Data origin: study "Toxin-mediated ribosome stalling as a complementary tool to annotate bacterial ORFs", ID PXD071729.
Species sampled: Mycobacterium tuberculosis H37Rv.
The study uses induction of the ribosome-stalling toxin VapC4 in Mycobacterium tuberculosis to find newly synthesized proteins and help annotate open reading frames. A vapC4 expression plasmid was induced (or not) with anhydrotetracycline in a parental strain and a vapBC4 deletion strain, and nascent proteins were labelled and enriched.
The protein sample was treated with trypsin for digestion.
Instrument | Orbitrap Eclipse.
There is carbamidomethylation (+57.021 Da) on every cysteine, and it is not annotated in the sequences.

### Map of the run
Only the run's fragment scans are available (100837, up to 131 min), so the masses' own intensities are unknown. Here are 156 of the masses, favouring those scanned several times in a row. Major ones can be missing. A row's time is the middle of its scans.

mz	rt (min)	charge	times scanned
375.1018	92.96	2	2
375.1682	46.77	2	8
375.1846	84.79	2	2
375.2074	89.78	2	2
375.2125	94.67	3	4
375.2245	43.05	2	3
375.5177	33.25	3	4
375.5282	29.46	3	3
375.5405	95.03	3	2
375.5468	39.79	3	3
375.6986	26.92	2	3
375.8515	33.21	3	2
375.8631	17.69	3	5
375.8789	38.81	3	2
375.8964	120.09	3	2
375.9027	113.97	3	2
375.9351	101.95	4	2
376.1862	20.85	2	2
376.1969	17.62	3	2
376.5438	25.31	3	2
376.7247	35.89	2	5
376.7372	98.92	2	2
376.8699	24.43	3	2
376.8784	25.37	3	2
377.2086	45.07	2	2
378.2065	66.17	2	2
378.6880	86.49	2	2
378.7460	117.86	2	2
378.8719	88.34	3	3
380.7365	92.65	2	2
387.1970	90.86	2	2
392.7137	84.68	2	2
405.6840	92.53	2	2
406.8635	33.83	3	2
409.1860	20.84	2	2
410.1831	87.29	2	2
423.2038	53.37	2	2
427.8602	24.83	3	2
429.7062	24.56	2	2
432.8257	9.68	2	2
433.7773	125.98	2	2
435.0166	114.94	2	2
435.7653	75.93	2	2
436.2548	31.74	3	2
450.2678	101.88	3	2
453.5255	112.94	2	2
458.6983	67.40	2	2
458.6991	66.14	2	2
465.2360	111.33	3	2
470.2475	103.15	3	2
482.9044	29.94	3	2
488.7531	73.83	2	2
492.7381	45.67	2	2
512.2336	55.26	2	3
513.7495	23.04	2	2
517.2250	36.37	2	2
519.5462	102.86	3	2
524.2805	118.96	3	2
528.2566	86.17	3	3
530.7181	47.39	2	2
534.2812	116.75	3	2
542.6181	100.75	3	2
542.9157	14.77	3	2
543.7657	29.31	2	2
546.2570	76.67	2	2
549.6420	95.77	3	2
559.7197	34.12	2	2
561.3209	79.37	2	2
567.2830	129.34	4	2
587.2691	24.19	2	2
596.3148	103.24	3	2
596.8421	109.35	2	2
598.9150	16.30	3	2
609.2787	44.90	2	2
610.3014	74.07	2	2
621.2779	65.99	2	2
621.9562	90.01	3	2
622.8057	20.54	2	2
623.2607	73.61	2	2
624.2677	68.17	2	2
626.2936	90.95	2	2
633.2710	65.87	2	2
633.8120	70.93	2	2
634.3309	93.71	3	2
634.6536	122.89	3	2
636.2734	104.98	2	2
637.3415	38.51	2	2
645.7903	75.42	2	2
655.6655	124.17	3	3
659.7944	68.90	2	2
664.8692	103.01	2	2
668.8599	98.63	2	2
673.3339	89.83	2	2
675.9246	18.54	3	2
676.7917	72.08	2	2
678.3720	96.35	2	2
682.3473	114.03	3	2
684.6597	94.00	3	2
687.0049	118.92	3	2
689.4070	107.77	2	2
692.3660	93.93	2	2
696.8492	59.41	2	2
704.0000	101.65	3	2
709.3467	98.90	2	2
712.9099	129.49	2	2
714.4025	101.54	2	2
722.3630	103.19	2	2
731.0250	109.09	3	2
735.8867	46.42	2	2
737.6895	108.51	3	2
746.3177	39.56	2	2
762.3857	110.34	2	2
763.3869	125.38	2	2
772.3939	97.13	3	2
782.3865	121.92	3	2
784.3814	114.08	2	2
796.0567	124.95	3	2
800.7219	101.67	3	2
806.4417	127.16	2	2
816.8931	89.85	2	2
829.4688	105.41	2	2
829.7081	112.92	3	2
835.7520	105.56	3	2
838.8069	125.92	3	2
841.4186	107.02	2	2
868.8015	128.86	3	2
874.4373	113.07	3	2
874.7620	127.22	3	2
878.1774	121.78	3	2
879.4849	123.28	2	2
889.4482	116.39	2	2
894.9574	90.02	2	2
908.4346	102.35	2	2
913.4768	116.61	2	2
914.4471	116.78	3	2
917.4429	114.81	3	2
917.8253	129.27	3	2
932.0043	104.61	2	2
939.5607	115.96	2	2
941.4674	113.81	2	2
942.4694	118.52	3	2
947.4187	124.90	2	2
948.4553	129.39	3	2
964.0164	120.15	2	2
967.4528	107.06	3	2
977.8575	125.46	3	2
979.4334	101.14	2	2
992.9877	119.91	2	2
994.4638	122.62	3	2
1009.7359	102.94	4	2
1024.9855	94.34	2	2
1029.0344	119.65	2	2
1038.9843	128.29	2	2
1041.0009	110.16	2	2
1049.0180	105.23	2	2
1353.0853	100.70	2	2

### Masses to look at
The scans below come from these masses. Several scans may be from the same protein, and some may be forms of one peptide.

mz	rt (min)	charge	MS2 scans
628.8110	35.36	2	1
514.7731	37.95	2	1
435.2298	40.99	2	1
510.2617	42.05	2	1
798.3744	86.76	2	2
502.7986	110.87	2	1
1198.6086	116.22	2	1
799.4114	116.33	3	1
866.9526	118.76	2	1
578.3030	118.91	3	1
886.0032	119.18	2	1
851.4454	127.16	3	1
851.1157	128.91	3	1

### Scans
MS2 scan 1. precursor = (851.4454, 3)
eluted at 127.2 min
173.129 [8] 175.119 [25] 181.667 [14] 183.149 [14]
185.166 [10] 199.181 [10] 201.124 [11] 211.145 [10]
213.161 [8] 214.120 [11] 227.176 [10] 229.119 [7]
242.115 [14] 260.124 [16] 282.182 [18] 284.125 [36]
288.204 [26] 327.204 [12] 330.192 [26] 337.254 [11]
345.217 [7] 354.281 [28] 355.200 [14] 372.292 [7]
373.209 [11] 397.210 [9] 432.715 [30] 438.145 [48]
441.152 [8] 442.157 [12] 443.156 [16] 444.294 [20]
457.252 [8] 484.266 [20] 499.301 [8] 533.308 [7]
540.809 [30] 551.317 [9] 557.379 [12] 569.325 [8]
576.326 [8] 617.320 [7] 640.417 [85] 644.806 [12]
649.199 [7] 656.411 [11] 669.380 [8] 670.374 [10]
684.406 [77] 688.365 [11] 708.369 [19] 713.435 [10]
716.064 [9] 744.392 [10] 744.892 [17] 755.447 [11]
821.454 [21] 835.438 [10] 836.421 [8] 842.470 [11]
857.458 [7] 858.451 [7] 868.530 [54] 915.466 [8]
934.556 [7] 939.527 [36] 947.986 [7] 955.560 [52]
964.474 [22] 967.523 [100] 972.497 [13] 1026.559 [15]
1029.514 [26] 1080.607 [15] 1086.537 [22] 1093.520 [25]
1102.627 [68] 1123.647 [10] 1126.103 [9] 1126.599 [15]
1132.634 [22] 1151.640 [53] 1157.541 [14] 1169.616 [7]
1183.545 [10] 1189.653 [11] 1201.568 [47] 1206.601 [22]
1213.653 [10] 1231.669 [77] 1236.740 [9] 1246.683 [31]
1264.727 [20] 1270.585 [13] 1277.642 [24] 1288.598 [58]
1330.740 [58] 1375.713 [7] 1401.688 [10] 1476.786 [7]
Peptide: RVEVSLPADLALSN(deam)GGGCDPVGVIR (near certain, 99%)
Source protein: Biotin-dependent acyl-coenzyme A carboxylase alpha3 subunit (accA3, P96890)
What each peak is:
175.12,y1
282.18,int LPA
284.13,int PAD
288.20,y2
397.21,int LPAD
444.29,y4
484.27,b9(2+)
540.81,b10(2+)
576.33,b11(2+)
640.42,y6
644.81,y13(2+)
656.41,a6
684.41,b6
755.45,y7
915.47,y8
939.53,a9
967.52,b9
972.50,y9
1029.51,y10
1080.61,b10
1086.54,y11
1123.65,a11
1151.64,b11
1183.55,y12-H2O
1201.57,y12
1236.74,a12
1264.73,b12
1270.59,y13-H2O
1288.60,y13
1401.69,y14

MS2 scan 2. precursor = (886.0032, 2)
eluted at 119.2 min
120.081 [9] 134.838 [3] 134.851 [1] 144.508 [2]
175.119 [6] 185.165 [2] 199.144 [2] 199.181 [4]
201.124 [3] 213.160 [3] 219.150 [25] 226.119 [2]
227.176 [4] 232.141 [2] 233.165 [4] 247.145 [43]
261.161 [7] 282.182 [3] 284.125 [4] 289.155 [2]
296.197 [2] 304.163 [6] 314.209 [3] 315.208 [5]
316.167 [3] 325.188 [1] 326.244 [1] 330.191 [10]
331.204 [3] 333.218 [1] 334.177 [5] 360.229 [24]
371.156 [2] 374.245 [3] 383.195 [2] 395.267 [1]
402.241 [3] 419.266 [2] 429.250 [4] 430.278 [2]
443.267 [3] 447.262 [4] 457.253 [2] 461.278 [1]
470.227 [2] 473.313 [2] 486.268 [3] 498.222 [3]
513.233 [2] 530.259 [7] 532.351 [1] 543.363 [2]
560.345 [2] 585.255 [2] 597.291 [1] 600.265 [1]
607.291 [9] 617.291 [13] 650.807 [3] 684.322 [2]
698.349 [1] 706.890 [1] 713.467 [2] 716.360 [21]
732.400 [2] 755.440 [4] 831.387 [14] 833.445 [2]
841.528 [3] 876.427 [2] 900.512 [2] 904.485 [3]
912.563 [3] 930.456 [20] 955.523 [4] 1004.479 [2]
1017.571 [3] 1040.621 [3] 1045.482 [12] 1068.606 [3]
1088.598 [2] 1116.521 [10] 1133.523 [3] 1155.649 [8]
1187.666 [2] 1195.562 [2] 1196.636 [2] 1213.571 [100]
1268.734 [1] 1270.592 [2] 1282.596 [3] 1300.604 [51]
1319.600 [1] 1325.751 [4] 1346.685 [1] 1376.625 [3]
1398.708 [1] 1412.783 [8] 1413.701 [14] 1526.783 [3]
Peptide: VVIIDDVLATGGTIGATR (very likely, 90%)
Source protein: Adenine phosphoribosyltransferase (apt, P9WQ07)
What each peak is:
175.12,y1
199.14,b2
732.40,y8
833.45,y9
904.49,y10
1017.57,y11
1346.69,y14
Further peaks fit a co-eluting peptide: VFISGIDQAQAVLVVGR [z=2] - y2 232.14, b2 247.15, b3 360.23, y4 430.28, b4 447.26, y5 543.36, y7 713.47, y8 841.53, y9 912.56, y10 1040.62, y11 1155.65, y12 1268.73, y13 1325.75, y14 1412.78

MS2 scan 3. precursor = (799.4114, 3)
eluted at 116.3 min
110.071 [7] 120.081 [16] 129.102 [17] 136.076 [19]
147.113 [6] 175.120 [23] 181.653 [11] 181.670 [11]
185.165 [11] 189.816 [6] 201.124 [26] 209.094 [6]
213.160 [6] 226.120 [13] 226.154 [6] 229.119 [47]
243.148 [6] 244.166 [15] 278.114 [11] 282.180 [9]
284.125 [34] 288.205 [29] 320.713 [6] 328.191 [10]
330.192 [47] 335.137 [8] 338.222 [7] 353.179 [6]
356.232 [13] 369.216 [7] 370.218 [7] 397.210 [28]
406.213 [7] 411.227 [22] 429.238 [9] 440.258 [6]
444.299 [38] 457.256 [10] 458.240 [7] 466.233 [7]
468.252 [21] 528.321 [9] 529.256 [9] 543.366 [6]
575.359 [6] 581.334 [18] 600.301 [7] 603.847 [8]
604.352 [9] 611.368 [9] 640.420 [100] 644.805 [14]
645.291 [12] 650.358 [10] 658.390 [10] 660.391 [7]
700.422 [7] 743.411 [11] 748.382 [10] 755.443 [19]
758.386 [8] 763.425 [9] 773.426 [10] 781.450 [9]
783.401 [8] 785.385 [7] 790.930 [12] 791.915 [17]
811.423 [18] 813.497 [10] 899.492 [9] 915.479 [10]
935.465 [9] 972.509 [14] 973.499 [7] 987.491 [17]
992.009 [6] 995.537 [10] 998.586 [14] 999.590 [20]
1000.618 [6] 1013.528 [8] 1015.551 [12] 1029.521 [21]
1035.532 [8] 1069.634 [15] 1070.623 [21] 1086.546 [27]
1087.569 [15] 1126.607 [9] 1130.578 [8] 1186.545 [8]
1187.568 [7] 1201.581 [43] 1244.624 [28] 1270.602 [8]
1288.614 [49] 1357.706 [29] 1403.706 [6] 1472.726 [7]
Against scan 1, the neutral mass is about 156.10 Da lighter. Shared peaks include scan 1's y7, y8, y9, y10, y11, y12, y13 and y13(2+). Shifted by that mass: that scan's b9 to 811.42 (b8 here), b11 to 995.54 (b10 here).
Peptide: VEVSLPADLALSN(deam)GGGCDPVGVIR (near certain, 99%)
Source protein: Biotin-dependent acyl-coenzyme A carboxylase alpha3 subunit (accA3, P96890)
What each peak is:
175.12,y1
201.12,a2
229.12,b2
284.13,int PAD
288.21,y2
320.71,y6(2+)
328.19,b3
369.22,y7-H2O(2+)
397.21,b4-H2O
429.24,int EVSL
444.30,y4
458.24,y8(2+)
468.25,int PADLA
543.37,y5
581.33,int PADLAL
640.42,y6
644.81,y13(2+)
755.44,y7
811.42,b8
915.48,y8
972.51,y9
995.54,b10
1029.52,y10
1086.55,y11
1201.58,y12
1270.60,y13-H2O
1288.61,y13
1472.73,y15

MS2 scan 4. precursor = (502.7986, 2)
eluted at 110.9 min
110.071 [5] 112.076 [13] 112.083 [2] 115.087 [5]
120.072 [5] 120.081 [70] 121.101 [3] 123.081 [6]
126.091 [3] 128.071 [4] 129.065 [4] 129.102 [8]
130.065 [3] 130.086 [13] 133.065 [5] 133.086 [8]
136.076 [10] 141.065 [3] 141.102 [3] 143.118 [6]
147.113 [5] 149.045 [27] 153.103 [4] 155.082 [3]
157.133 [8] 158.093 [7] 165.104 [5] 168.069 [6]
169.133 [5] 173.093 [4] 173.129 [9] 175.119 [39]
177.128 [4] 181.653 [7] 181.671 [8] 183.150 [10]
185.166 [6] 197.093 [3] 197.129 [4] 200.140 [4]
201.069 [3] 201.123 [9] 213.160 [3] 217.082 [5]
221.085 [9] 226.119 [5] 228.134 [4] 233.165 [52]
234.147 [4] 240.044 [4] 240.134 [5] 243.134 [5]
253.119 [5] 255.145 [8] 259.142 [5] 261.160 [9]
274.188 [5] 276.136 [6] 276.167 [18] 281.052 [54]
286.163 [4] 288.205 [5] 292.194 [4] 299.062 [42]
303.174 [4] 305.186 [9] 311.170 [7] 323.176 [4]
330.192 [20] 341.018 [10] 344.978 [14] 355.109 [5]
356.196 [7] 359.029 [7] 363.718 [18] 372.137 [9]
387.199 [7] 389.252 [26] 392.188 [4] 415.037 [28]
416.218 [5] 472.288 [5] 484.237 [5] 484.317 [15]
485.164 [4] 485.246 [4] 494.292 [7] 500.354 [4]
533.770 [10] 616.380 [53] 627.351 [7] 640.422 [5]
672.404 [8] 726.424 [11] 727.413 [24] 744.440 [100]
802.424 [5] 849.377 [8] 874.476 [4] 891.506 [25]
Peptide: LFQNILTR (near certain, 99%)
Source protein: Uncharacterised methyltransferase Rv1498c (Rv1498c, P9WLW9) (or a close relative)
What each peak is:
120.08,Imm-F
158.09,y1-NH3
175.12,y1
200.14,int NI-CO
228.13,int NI
233.17,a2
259.14,y2-NH3
261.16,b2
276.14,int FQ
276.17,y2
356.20,int QNI
363.72,y6-H2O(2+)
389.25,y3
485.25,b4-H2O
616.38,y5
726.42,y6-H2O
727.41,y6-NH3
744.44,y6
874.48,y7-NH3
891.51,y7

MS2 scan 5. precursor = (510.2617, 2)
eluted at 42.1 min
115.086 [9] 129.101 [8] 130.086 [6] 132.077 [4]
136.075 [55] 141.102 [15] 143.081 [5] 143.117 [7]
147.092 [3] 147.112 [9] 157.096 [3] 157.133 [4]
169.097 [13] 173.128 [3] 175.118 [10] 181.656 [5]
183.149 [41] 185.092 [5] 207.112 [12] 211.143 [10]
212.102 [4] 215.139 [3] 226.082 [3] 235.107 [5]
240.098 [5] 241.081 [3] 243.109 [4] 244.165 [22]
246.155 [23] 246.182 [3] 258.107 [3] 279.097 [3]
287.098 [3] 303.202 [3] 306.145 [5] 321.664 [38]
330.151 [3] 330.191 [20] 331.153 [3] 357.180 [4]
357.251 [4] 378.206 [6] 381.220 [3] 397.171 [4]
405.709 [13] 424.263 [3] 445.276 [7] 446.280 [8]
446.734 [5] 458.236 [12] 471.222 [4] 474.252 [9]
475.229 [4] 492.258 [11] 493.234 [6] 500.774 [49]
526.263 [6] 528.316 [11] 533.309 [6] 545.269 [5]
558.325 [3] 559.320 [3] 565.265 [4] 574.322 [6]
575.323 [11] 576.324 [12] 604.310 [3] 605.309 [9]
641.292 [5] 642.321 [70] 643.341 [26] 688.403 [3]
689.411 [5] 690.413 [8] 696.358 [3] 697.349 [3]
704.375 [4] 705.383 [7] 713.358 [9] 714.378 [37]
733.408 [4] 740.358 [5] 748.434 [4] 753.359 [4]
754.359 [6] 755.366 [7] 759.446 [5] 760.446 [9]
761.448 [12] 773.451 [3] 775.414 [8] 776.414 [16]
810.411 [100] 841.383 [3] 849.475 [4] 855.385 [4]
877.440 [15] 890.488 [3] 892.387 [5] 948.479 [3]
Peptide: AAYADGNLPK (near certain, 99%)
Source protein: Probable beta-glucosidase BglS (Gentiobiase) (Cellobiase) (Beta-D-glucoside glucohydrolase) (bglS, O07430)
What each peak is:
115.09,a2
129.10,y1-H2O
130.09,y1-NH3
136.08,Imm-Y
143.08,b2
147.11,y1
244.17,y2
287.10,int DGN
306.15,b3
357.25,y3
528.32,y5
643.34,y6
696.36,y7-H2O
697.35,y7-NH3
714.38,y7
877.44,y8
948.48,y9
Further peaks fit a co-eluting peptide: PIPAPSPDAR [z=2] - y1 175.12, b2 211.14, y2 246.16, y4 458.24, y5 545.27, y6 642.32, y7 713.36, y8 810.41

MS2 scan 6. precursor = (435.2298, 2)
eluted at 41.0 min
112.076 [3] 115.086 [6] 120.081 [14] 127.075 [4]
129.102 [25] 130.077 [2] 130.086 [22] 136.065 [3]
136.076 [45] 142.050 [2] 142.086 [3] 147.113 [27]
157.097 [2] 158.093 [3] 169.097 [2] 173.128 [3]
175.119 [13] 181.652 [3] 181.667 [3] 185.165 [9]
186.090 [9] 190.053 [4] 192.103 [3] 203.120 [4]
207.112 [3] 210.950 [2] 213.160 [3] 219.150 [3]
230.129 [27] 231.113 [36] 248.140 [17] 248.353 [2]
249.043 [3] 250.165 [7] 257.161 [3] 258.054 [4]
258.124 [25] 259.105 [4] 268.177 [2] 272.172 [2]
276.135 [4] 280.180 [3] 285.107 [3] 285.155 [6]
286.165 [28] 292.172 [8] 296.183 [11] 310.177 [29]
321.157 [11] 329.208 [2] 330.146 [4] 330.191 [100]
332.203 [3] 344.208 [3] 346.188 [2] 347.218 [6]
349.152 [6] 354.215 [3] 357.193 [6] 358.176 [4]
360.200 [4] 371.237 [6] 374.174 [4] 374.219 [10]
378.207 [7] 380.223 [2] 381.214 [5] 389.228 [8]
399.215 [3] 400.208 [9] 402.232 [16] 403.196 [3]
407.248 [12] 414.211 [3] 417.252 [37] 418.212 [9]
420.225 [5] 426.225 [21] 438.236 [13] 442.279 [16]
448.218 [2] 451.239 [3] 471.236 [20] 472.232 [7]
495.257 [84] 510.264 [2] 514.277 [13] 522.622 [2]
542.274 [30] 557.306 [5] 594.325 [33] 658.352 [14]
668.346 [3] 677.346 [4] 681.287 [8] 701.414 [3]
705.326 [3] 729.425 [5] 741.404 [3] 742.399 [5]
Peptide: QFVGGAYK (near certain, 99%)
Source protein: Uncharacterised methyltransferase Rv1498c (Rv1498c, P9WLW9) (or a close relative)
What each peak is:
120.08,Imm-F
129.10,y1-H2O
130.09,y1-NH3
136.08,Imm-Y
147.11,y1
186.09,int GGA
248.14,a2
258.12,b2-H2O
259.11,b2-NH3
276.14,b2
285.16,int VGGA
310.18,y2
349.15,int GGAY
357.19,b3-H2O
358.18,b3-NH3
381.21,y3
414.21,b4-H2O
420.23,y4-H2O
426.23,precursor-H2O(2+)
438.24,y4
471.24,b5-H2O
495.26,y5
542.27,b6-H2O
594.33,y6

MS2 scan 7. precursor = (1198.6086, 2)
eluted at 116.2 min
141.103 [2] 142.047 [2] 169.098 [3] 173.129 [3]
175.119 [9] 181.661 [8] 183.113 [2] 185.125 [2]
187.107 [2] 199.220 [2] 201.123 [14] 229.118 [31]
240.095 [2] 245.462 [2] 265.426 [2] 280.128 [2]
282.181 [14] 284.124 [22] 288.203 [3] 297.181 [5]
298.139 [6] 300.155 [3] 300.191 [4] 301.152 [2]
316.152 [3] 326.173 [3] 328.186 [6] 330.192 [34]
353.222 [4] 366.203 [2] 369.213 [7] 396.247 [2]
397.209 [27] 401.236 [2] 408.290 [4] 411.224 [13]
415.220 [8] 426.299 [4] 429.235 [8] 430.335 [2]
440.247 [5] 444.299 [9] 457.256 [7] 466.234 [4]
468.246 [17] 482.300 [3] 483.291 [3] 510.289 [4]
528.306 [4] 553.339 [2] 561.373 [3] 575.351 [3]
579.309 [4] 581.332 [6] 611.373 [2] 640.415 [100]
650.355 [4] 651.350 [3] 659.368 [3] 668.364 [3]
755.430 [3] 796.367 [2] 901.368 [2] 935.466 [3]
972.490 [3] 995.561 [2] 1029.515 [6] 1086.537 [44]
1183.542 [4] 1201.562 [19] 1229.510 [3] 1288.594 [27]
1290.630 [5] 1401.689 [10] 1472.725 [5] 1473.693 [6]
Same neutral mass as scan 3, at another charge and at about the same time. The peaks in common include scan 3's y6, y7, y9, y10, y11, y12, y13 and y15.
Peptide: VEVSLPADLALSN(deam)GGGCDPVGVIR (near certain, 99%)
Source protein: Biotin-dependent acyl-coenzyme A carboxylase alpha3 subunit (accA3, P96890)
What each peak is:
141.10,int PA-CO
169.10,int PA
175.12,y1
187.11,int VS
201.12,a2
229.12,b2
282.18,int LPA
284.12,int PAD
288.20,y2
298.14,int EVS-H2O
300.16,int ADL
300.19,a3
316.15,int EVS
328.19,b3
369.21,int SLPA
397.21,b4-H2O
415.22,b4
429.24,int EVSL
444.30,y4
468.25,int PADLA
510.29,b5-H2O
528.31,b5
581.33,int PADLAL
640.42,y6
755.43,y7
972.49,y9
1029.52,y10
1086.54,y11
1183.54,y12-H2O
1201.56,y12
1288.59,y13
1401.69,y14
1472.73,y15

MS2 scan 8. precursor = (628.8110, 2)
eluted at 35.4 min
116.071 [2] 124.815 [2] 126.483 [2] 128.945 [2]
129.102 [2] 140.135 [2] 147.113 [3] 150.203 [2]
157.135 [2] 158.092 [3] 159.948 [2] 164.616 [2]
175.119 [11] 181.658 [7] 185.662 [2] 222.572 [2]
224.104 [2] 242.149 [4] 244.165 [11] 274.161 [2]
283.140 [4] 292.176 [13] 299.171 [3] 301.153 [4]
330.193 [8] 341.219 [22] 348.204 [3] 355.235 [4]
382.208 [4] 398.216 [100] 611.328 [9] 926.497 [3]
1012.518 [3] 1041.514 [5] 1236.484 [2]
Peptide: GSADGGSAEALPPK (very likely, 90%)
Source protein: Uncharacterised methyltransferase Rv1498c (Rv1498c, P9WLW9) (or a close relative)
What each peak is:
129.10,y1-H2O
147.11,y1
244.17,y2
341.22,y3
398.22,y8-NH3(2+)
926.50,y10
1041.51,y11

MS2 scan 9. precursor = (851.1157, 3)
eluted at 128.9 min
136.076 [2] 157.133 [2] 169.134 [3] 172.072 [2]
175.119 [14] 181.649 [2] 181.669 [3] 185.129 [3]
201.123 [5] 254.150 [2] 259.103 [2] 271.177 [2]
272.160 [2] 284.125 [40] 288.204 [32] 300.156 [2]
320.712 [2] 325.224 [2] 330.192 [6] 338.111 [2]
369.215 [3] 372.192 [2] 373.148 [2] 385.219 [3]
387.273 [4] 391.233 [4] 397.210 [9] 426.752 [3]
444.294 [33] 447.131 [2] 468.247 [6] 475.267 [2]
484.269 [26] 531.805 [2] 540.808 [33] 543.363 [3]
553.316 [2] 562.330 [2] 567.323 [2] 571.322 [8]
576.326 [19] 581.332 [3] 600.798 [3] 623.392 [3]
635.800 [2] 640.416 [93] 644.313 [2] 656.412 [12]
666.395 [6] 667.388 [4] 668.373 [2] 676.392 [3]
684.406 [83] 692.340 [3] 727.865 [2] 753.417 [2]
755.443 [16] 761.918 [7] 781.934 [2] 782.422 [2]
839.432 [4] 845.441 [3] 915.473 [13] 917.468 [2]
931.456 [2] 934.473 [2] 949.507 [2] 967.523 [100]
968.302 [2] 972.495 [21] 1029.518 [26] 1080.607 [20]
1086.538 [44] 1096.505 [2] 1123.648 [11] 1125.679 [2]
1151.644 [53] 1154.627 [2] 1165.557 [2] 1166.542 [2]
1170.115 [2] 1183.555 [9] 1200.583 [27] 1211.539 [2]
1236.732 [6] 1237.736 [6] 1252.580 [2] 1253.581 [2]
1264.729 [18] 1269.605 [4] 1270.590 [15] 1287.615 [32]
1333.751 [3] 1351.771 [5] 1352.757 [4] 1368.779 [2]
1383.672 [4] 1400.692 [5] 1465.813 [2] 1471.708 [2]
Compared with scan 1, the neutral mass is about 0.99 Da lighter. The peaks in common include scan 1's y2, y4, y6, y7, y8, y9, y10 and y11. Shifted by that mass, divided by the ion's charge: that scan's y12 to 1200.58, y13 to 1287.62, y13(2+) to 644.31, y14 to 1400.69.
Peptide: RVEVSLPADLALSNGGGCDPVGVIR (near certain, 99%)
Source protein: Biotin-dependent acyl-coenzyme A carboxylase alpha3 subunit (accA3, P96890)
What each peak is:
157.13,int LA-CO
172.07,int NG
175.12,y1
185.13,int LA
201.12,int SL
254.15,int PVG
259.10,int SNG
271.18,y2-NH3
272.16,int ALS
284.13,int PAD
288.20,y2
300.16,int ADL
320.71,y6(2+)
369.22,int SLPA
372.19,int LSNG
385.22,b3
387.27,y3
391.23,b7(2+)
397.21,int LPAD
426.75,b8(2+)
444.29,y4
468.25,int PADLA
484.27,b9(2+)
531.81,b10-H2O(2+)
540.81,b10(2+)
543.36,y5
553.32,b5-H2O
567.32,b11-H2O(2+)
571.32,b5
576.33,b11(2+)
581.33,int PADLAL
600.80,y12(2+)
623.39,y6-NH3
635.80,y13-NH3(2+)
640.42,y6
644.31,y13(2+)
656.41,a6
666.40,b6-H2O
676.39,b13(2+)
684.41,b6
692.34,y14-NH3(2+)
727.87,y15-NH3(2+)
755.44,y7
761.92,b15(2+)
845.44,precursor-NH3(3+)
915.47,y8
934.47,y19(2+)
949.51,b9-H2O
967.52,b9
972.50,y9
1029.52,y10
1080.61,b10
1086.54,y11
1123.65,a11
1151.64,b11
1183.56,y12-NH3
1200.58,y12
1236.73,a12
1237.74,a12 isotope
1264.73,b12
1269.61,y13-H2O
1270.59,y13-NH3
1287.62,y13
1333.75,b13-H2O
1351.77,b13
1383.67,y14-NH3
1400.69,y14
1465.81,b14

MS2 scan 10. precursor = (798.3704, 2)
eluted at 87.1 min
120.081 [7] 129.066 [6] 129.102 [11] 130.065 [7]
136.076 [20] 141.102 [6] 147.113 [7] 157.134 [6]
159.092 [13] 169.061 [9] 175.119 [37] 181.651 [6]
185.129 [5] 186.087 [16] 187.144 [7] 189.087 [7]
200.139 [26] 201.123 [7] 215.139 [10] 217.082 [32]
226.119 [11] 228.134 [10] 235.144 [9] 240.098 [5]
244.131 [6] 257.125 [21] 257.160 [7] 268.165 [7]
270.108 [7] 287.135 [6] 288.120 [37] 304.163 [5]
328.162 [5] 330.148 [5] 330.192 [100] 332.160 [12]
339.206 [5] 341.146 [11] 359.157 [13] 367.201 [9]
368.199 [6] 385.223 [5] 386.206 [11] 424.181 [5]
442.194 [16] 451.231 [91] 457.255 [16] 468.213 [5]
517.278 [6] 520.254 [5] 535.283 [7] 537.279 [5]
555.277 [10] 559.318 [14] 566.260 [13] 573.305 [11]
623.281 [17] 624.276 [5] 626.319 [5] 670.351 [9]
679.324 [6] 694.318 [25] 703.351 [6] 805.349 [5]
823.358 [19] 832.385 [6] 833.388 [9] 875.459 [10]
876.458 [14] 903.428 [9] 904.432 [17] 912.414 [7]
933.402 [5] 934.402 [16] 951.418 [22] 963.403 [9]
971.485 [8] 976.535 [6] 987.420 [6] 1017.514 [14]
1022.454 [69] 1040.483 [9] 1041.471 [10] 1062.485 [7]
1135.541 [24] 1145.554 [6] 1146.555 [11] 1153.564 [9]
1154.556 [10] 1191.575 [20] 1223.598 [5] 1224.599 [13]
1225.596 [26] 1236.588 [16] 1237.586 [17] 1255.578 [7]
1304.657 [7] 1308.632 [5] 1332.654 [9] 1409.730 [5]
Peptide: no peptide assigned

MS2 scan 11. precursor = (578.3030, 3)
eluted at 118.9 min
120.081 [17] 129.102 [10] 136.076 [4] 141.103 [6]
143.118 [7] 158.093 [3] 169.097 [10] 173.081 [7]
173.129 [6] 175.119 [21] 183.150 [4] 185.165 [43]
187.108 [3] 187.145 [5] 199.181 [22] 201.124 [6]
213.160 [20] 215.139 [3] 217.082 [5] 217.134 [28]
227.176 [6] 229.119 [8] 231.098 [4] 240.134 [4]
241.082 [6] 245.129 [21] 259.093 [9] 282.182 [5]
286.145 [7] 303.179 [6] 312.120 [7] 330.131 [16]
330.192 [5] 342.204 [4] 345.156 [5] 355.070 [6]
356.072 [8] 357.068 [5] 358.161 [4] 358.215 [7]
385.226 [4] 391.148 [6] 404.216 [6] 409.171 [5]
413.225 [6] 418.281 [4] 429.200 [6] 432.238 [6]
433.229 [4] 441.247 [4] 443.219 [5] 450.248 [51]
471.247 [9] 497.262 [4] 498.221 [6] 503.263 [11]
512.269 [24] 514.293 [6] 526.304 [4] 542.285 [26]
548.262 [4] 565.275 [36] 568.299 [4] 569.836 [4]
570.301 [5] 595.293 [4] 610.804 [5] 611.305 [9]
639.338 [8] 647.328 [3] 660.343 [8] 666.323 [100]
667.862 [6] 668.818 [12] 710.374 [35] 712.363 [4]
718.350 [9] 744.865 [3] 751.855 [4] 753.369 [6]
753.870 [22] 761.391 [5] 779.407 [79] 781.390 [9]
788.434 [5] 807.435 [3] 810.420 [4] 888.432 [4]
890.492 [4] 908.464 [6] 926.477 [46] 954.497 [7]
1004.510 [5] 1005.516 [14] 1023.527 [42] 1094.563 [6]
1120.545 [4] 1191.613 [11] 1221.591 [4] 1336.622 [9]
Peptide: LVEEAPAPFLTDFQR (near certain, 99%)
Source protein: Biotin-dependent acyl-coenzyme A carboxylase alpha3 subunit (accA3, P96890)
What each peak is:
120.08,Imm-F
141.10,int AP-CO
158.09,y1-NH3
169.10,int AP
175.12,y1
185.17,a2
187.15,int LT-CO
201.12,int VE-CO
213.16,b2
215.14,int LT
217.08,int TD
217.13,int PF-CO
229.12,int VE
231.10,int EE-CO
240.13,int APA
241.08,int EE-H2O
245.13,int PF
259.09,int EE
303.18,y2
312.12,int EEA-H2O
330.13,int EEA
342.20,b3
358.16,int VEE
358.22,int PFL
429.20,int VEEA
432.24,y3-H2O
450.25,y3
471.25,b4
503.26,y8-H2O(2+)
512.27,y8(2+)
526.30,int PAPFL
542.29,b5
565.28,y4
639.34,b6
666.32,y5
710.37,b7
761.39,y6-H2O
779.41,y6
807.44,b8
908.46,y7-H2O
926.48,y7
954.50,b9
1005.52,y8-H2O
1023.53,y8
1094.56,y9
1191.61,y10

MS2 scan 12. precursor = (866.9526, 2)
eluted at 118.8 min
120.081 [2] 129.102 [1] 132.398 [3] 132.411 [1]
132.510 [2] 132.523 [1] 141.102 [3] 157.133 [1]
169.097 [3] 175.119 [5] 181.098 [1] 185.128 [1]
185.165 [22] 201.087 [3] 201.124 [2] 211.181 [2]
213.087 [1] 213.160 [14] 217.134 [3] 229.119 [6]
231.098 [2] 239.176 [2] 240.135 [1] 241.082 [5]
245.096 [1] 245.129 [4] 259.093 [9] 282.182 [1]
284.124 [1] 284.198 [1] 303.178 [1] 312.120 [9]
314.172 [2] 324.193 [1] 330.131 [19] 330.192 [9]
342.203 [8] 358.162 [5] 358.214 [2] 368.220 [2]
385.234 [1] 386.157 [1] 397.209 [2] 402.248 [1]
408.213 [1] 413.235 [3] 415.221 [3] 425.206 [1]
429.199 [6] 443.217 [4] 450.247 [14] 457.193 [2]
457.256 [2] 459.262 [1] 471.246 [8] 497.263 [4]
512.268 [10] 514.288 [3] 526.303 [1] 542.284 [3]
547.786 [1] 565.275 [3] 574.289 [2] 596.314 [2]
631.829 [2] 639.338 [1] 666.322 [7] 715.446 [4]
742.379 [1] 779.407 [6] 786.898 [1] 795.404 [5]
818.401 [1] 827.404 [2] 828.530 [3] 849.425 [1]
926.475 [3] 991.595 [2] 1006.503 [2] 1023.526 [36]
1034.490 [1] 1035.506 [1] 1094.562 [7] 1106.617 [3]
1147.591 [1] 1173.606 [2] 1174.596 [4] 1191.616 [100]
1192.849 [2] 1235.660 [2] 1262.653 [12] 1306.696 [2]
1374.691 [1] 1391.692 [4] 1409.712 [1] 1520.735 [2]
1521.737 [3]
Same neutral mass as scan 11, in a different charge state and at about the same time. Shared peaks include scan 11's y4, y5, y6, y7, y8, y8(2+), y9 and y10.
Peptide: LVEEAPAPFLTDFQR (near certain, 99%)
Source protein: Biotin-dependent acyl-coenzyme A carboxylase alpha3 subunit (accA3, P96890)
What each peak is:
120.08,Imm-F
141.10,int AP-CO
169.10,int AP
175.12,y1
185.17,a2
201.09,int EA
201.12,int VE-CO
213.16,b2
217.13,int PF-CO
229.12,int VE
231.10,int EE-CO
240.14,int APA
241.08,int EE-H2O
245.13,int PF
259.09,int EE
303.18,y2
312.12,int EEA-H2O
324.19,b3-H2O
330.13,int EEA
342.20,b3
358.16,int VEE
358.21,int PFL
429.20,int VEEA
450.25,y3
459.26,int PFLT
471.25,b4
512.27,y8(2+)
514.29,a5
526.30,int PAPFL
542.28,b5
547.79,y9(2+)
565.28,y4
574.29,int PFLTD
596.31,y10(2+)
631.83,y11(2+)
639.34,b6
666.32,y5
779.41,y6
926.48,y7
1006.50,y8-NH3
1023.53,y8
1094.56,y9
1173.61,y10-H2O
1174.60,y10-NH3
1191.62,y10
1262.65,y11
1391.69,y12
1520.74,y13
1521.74,y13 isotope

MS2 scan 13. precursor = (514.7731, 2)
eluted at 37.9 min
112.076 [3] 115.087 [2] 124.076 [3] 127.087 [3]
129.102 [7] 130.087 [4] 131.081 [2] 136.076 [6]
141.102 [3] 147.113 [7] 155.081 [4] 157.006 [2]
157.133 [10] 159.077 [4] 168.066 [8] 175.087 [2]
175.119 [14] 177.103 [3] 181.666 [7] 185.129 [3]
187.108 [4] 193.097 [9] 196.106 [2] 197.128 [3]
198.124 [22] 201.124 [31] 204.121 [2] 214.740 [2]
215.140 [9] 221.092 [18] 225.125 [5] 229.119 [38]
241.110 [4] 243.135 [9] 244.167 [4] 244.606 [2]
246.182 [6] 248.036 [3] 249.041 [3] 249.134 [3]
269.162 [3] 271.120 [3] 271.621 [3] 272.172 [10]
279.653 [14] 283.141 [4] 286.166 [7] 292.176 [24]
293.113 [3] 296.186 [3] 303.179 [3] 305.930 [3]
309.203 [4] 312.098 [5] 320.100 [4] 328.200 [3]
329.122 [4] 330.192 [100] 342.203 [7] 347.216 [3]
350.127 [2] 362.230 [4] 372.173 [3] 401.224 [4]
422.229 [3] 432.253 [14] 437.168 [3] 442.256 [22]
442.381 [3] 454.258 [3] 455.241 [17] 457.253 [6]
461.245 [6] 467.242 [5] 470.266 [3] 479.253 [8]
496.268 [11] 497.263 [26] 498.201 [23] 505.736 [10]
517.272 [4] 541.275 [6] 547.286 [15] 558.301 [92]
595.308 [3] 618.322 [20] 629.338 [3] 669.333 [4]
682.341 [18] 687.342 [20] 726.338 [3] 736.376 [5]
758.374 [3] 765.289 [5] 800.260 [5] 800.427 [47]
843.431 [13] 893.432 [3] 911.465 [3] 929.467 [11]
Peptide: VELEPGQTR (near certain, 99%)
Source protein: Probable beta-glucosidase BglS (Gentiobiase) (Cellobiase) (Beta-D-glucoside glucohydrolase) (bglS, O07430)
What each peak is:
175.12,y1
201.12,a2
229.12,b2
279.65,y5(2+)
283.14,int PGQ
342.20,b3
461.25,y4
541.28,y5-NH3
558.30,y5
669.33,y6-H2O
687.34,y6
800.43,y7
911.47,y8-H2O
929.47,y8

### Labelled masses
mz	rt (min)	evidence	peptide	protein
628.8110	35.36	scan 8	GSADGGSAEALPPK	Rv1498c (or a close relative)
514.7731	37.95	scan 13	VELEPGQTR	bglS
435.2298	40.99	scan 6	QFVGGAYK	Rv1498c (or a close relative)
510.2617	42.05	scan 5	AAYADGNLPK	bglS
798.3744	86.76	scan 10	not assigned	-
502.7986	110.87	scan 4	LFQNILTR	Rv1498c (or a close relative)
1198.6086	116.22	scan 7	VEVSLPADLALSN(deam)GGGCDPVGVIR	accA3
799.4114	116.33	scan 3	VEVSLPADLALSN(deam)GGGCDPVGVIR	accA3
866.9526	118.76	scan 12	LVEEAPAPFLTDFQR	accA3
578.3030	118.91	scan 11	LVEEAPAPFLTDFQR	accA3
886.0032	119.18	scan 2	VVIIDDVLATGGTIGATR	apt
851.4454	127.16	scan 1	RVEVSLPADLALSN(deam)GGGCDPVGVIR	accA3
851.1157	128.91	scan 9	RVEVSLPADLALSNGGGCDPVGVIR	accA3

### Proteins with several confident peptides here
- Scans 1, 3, 7, 9, 11 and 12: 3 peptides of Biotin-dependent acyl-coenzyme A carboxylase alpha3 subunit (accA3, P96890). These scans cover residues 248-262 and 489-513 of its 600 residues.
- Scans 4, 6 and 8: 3 peptides of Uncharacterised methyltransferase Rv1498c (Rv1498c, P9WLW9). These scans cover residues 8-15, 19-32 and 36-43 of its 269 residues. Each could also come from a close relative.
- Scans 5 and 13: 2 peptides of Probable beta-glucosidase BglS (Gentiobiase) (Cellobiase) (Beta-D-glucoside glucohydrolase) (bglS, O07430). These scans cover residues 271-280 and 629-637 of its 691 residues.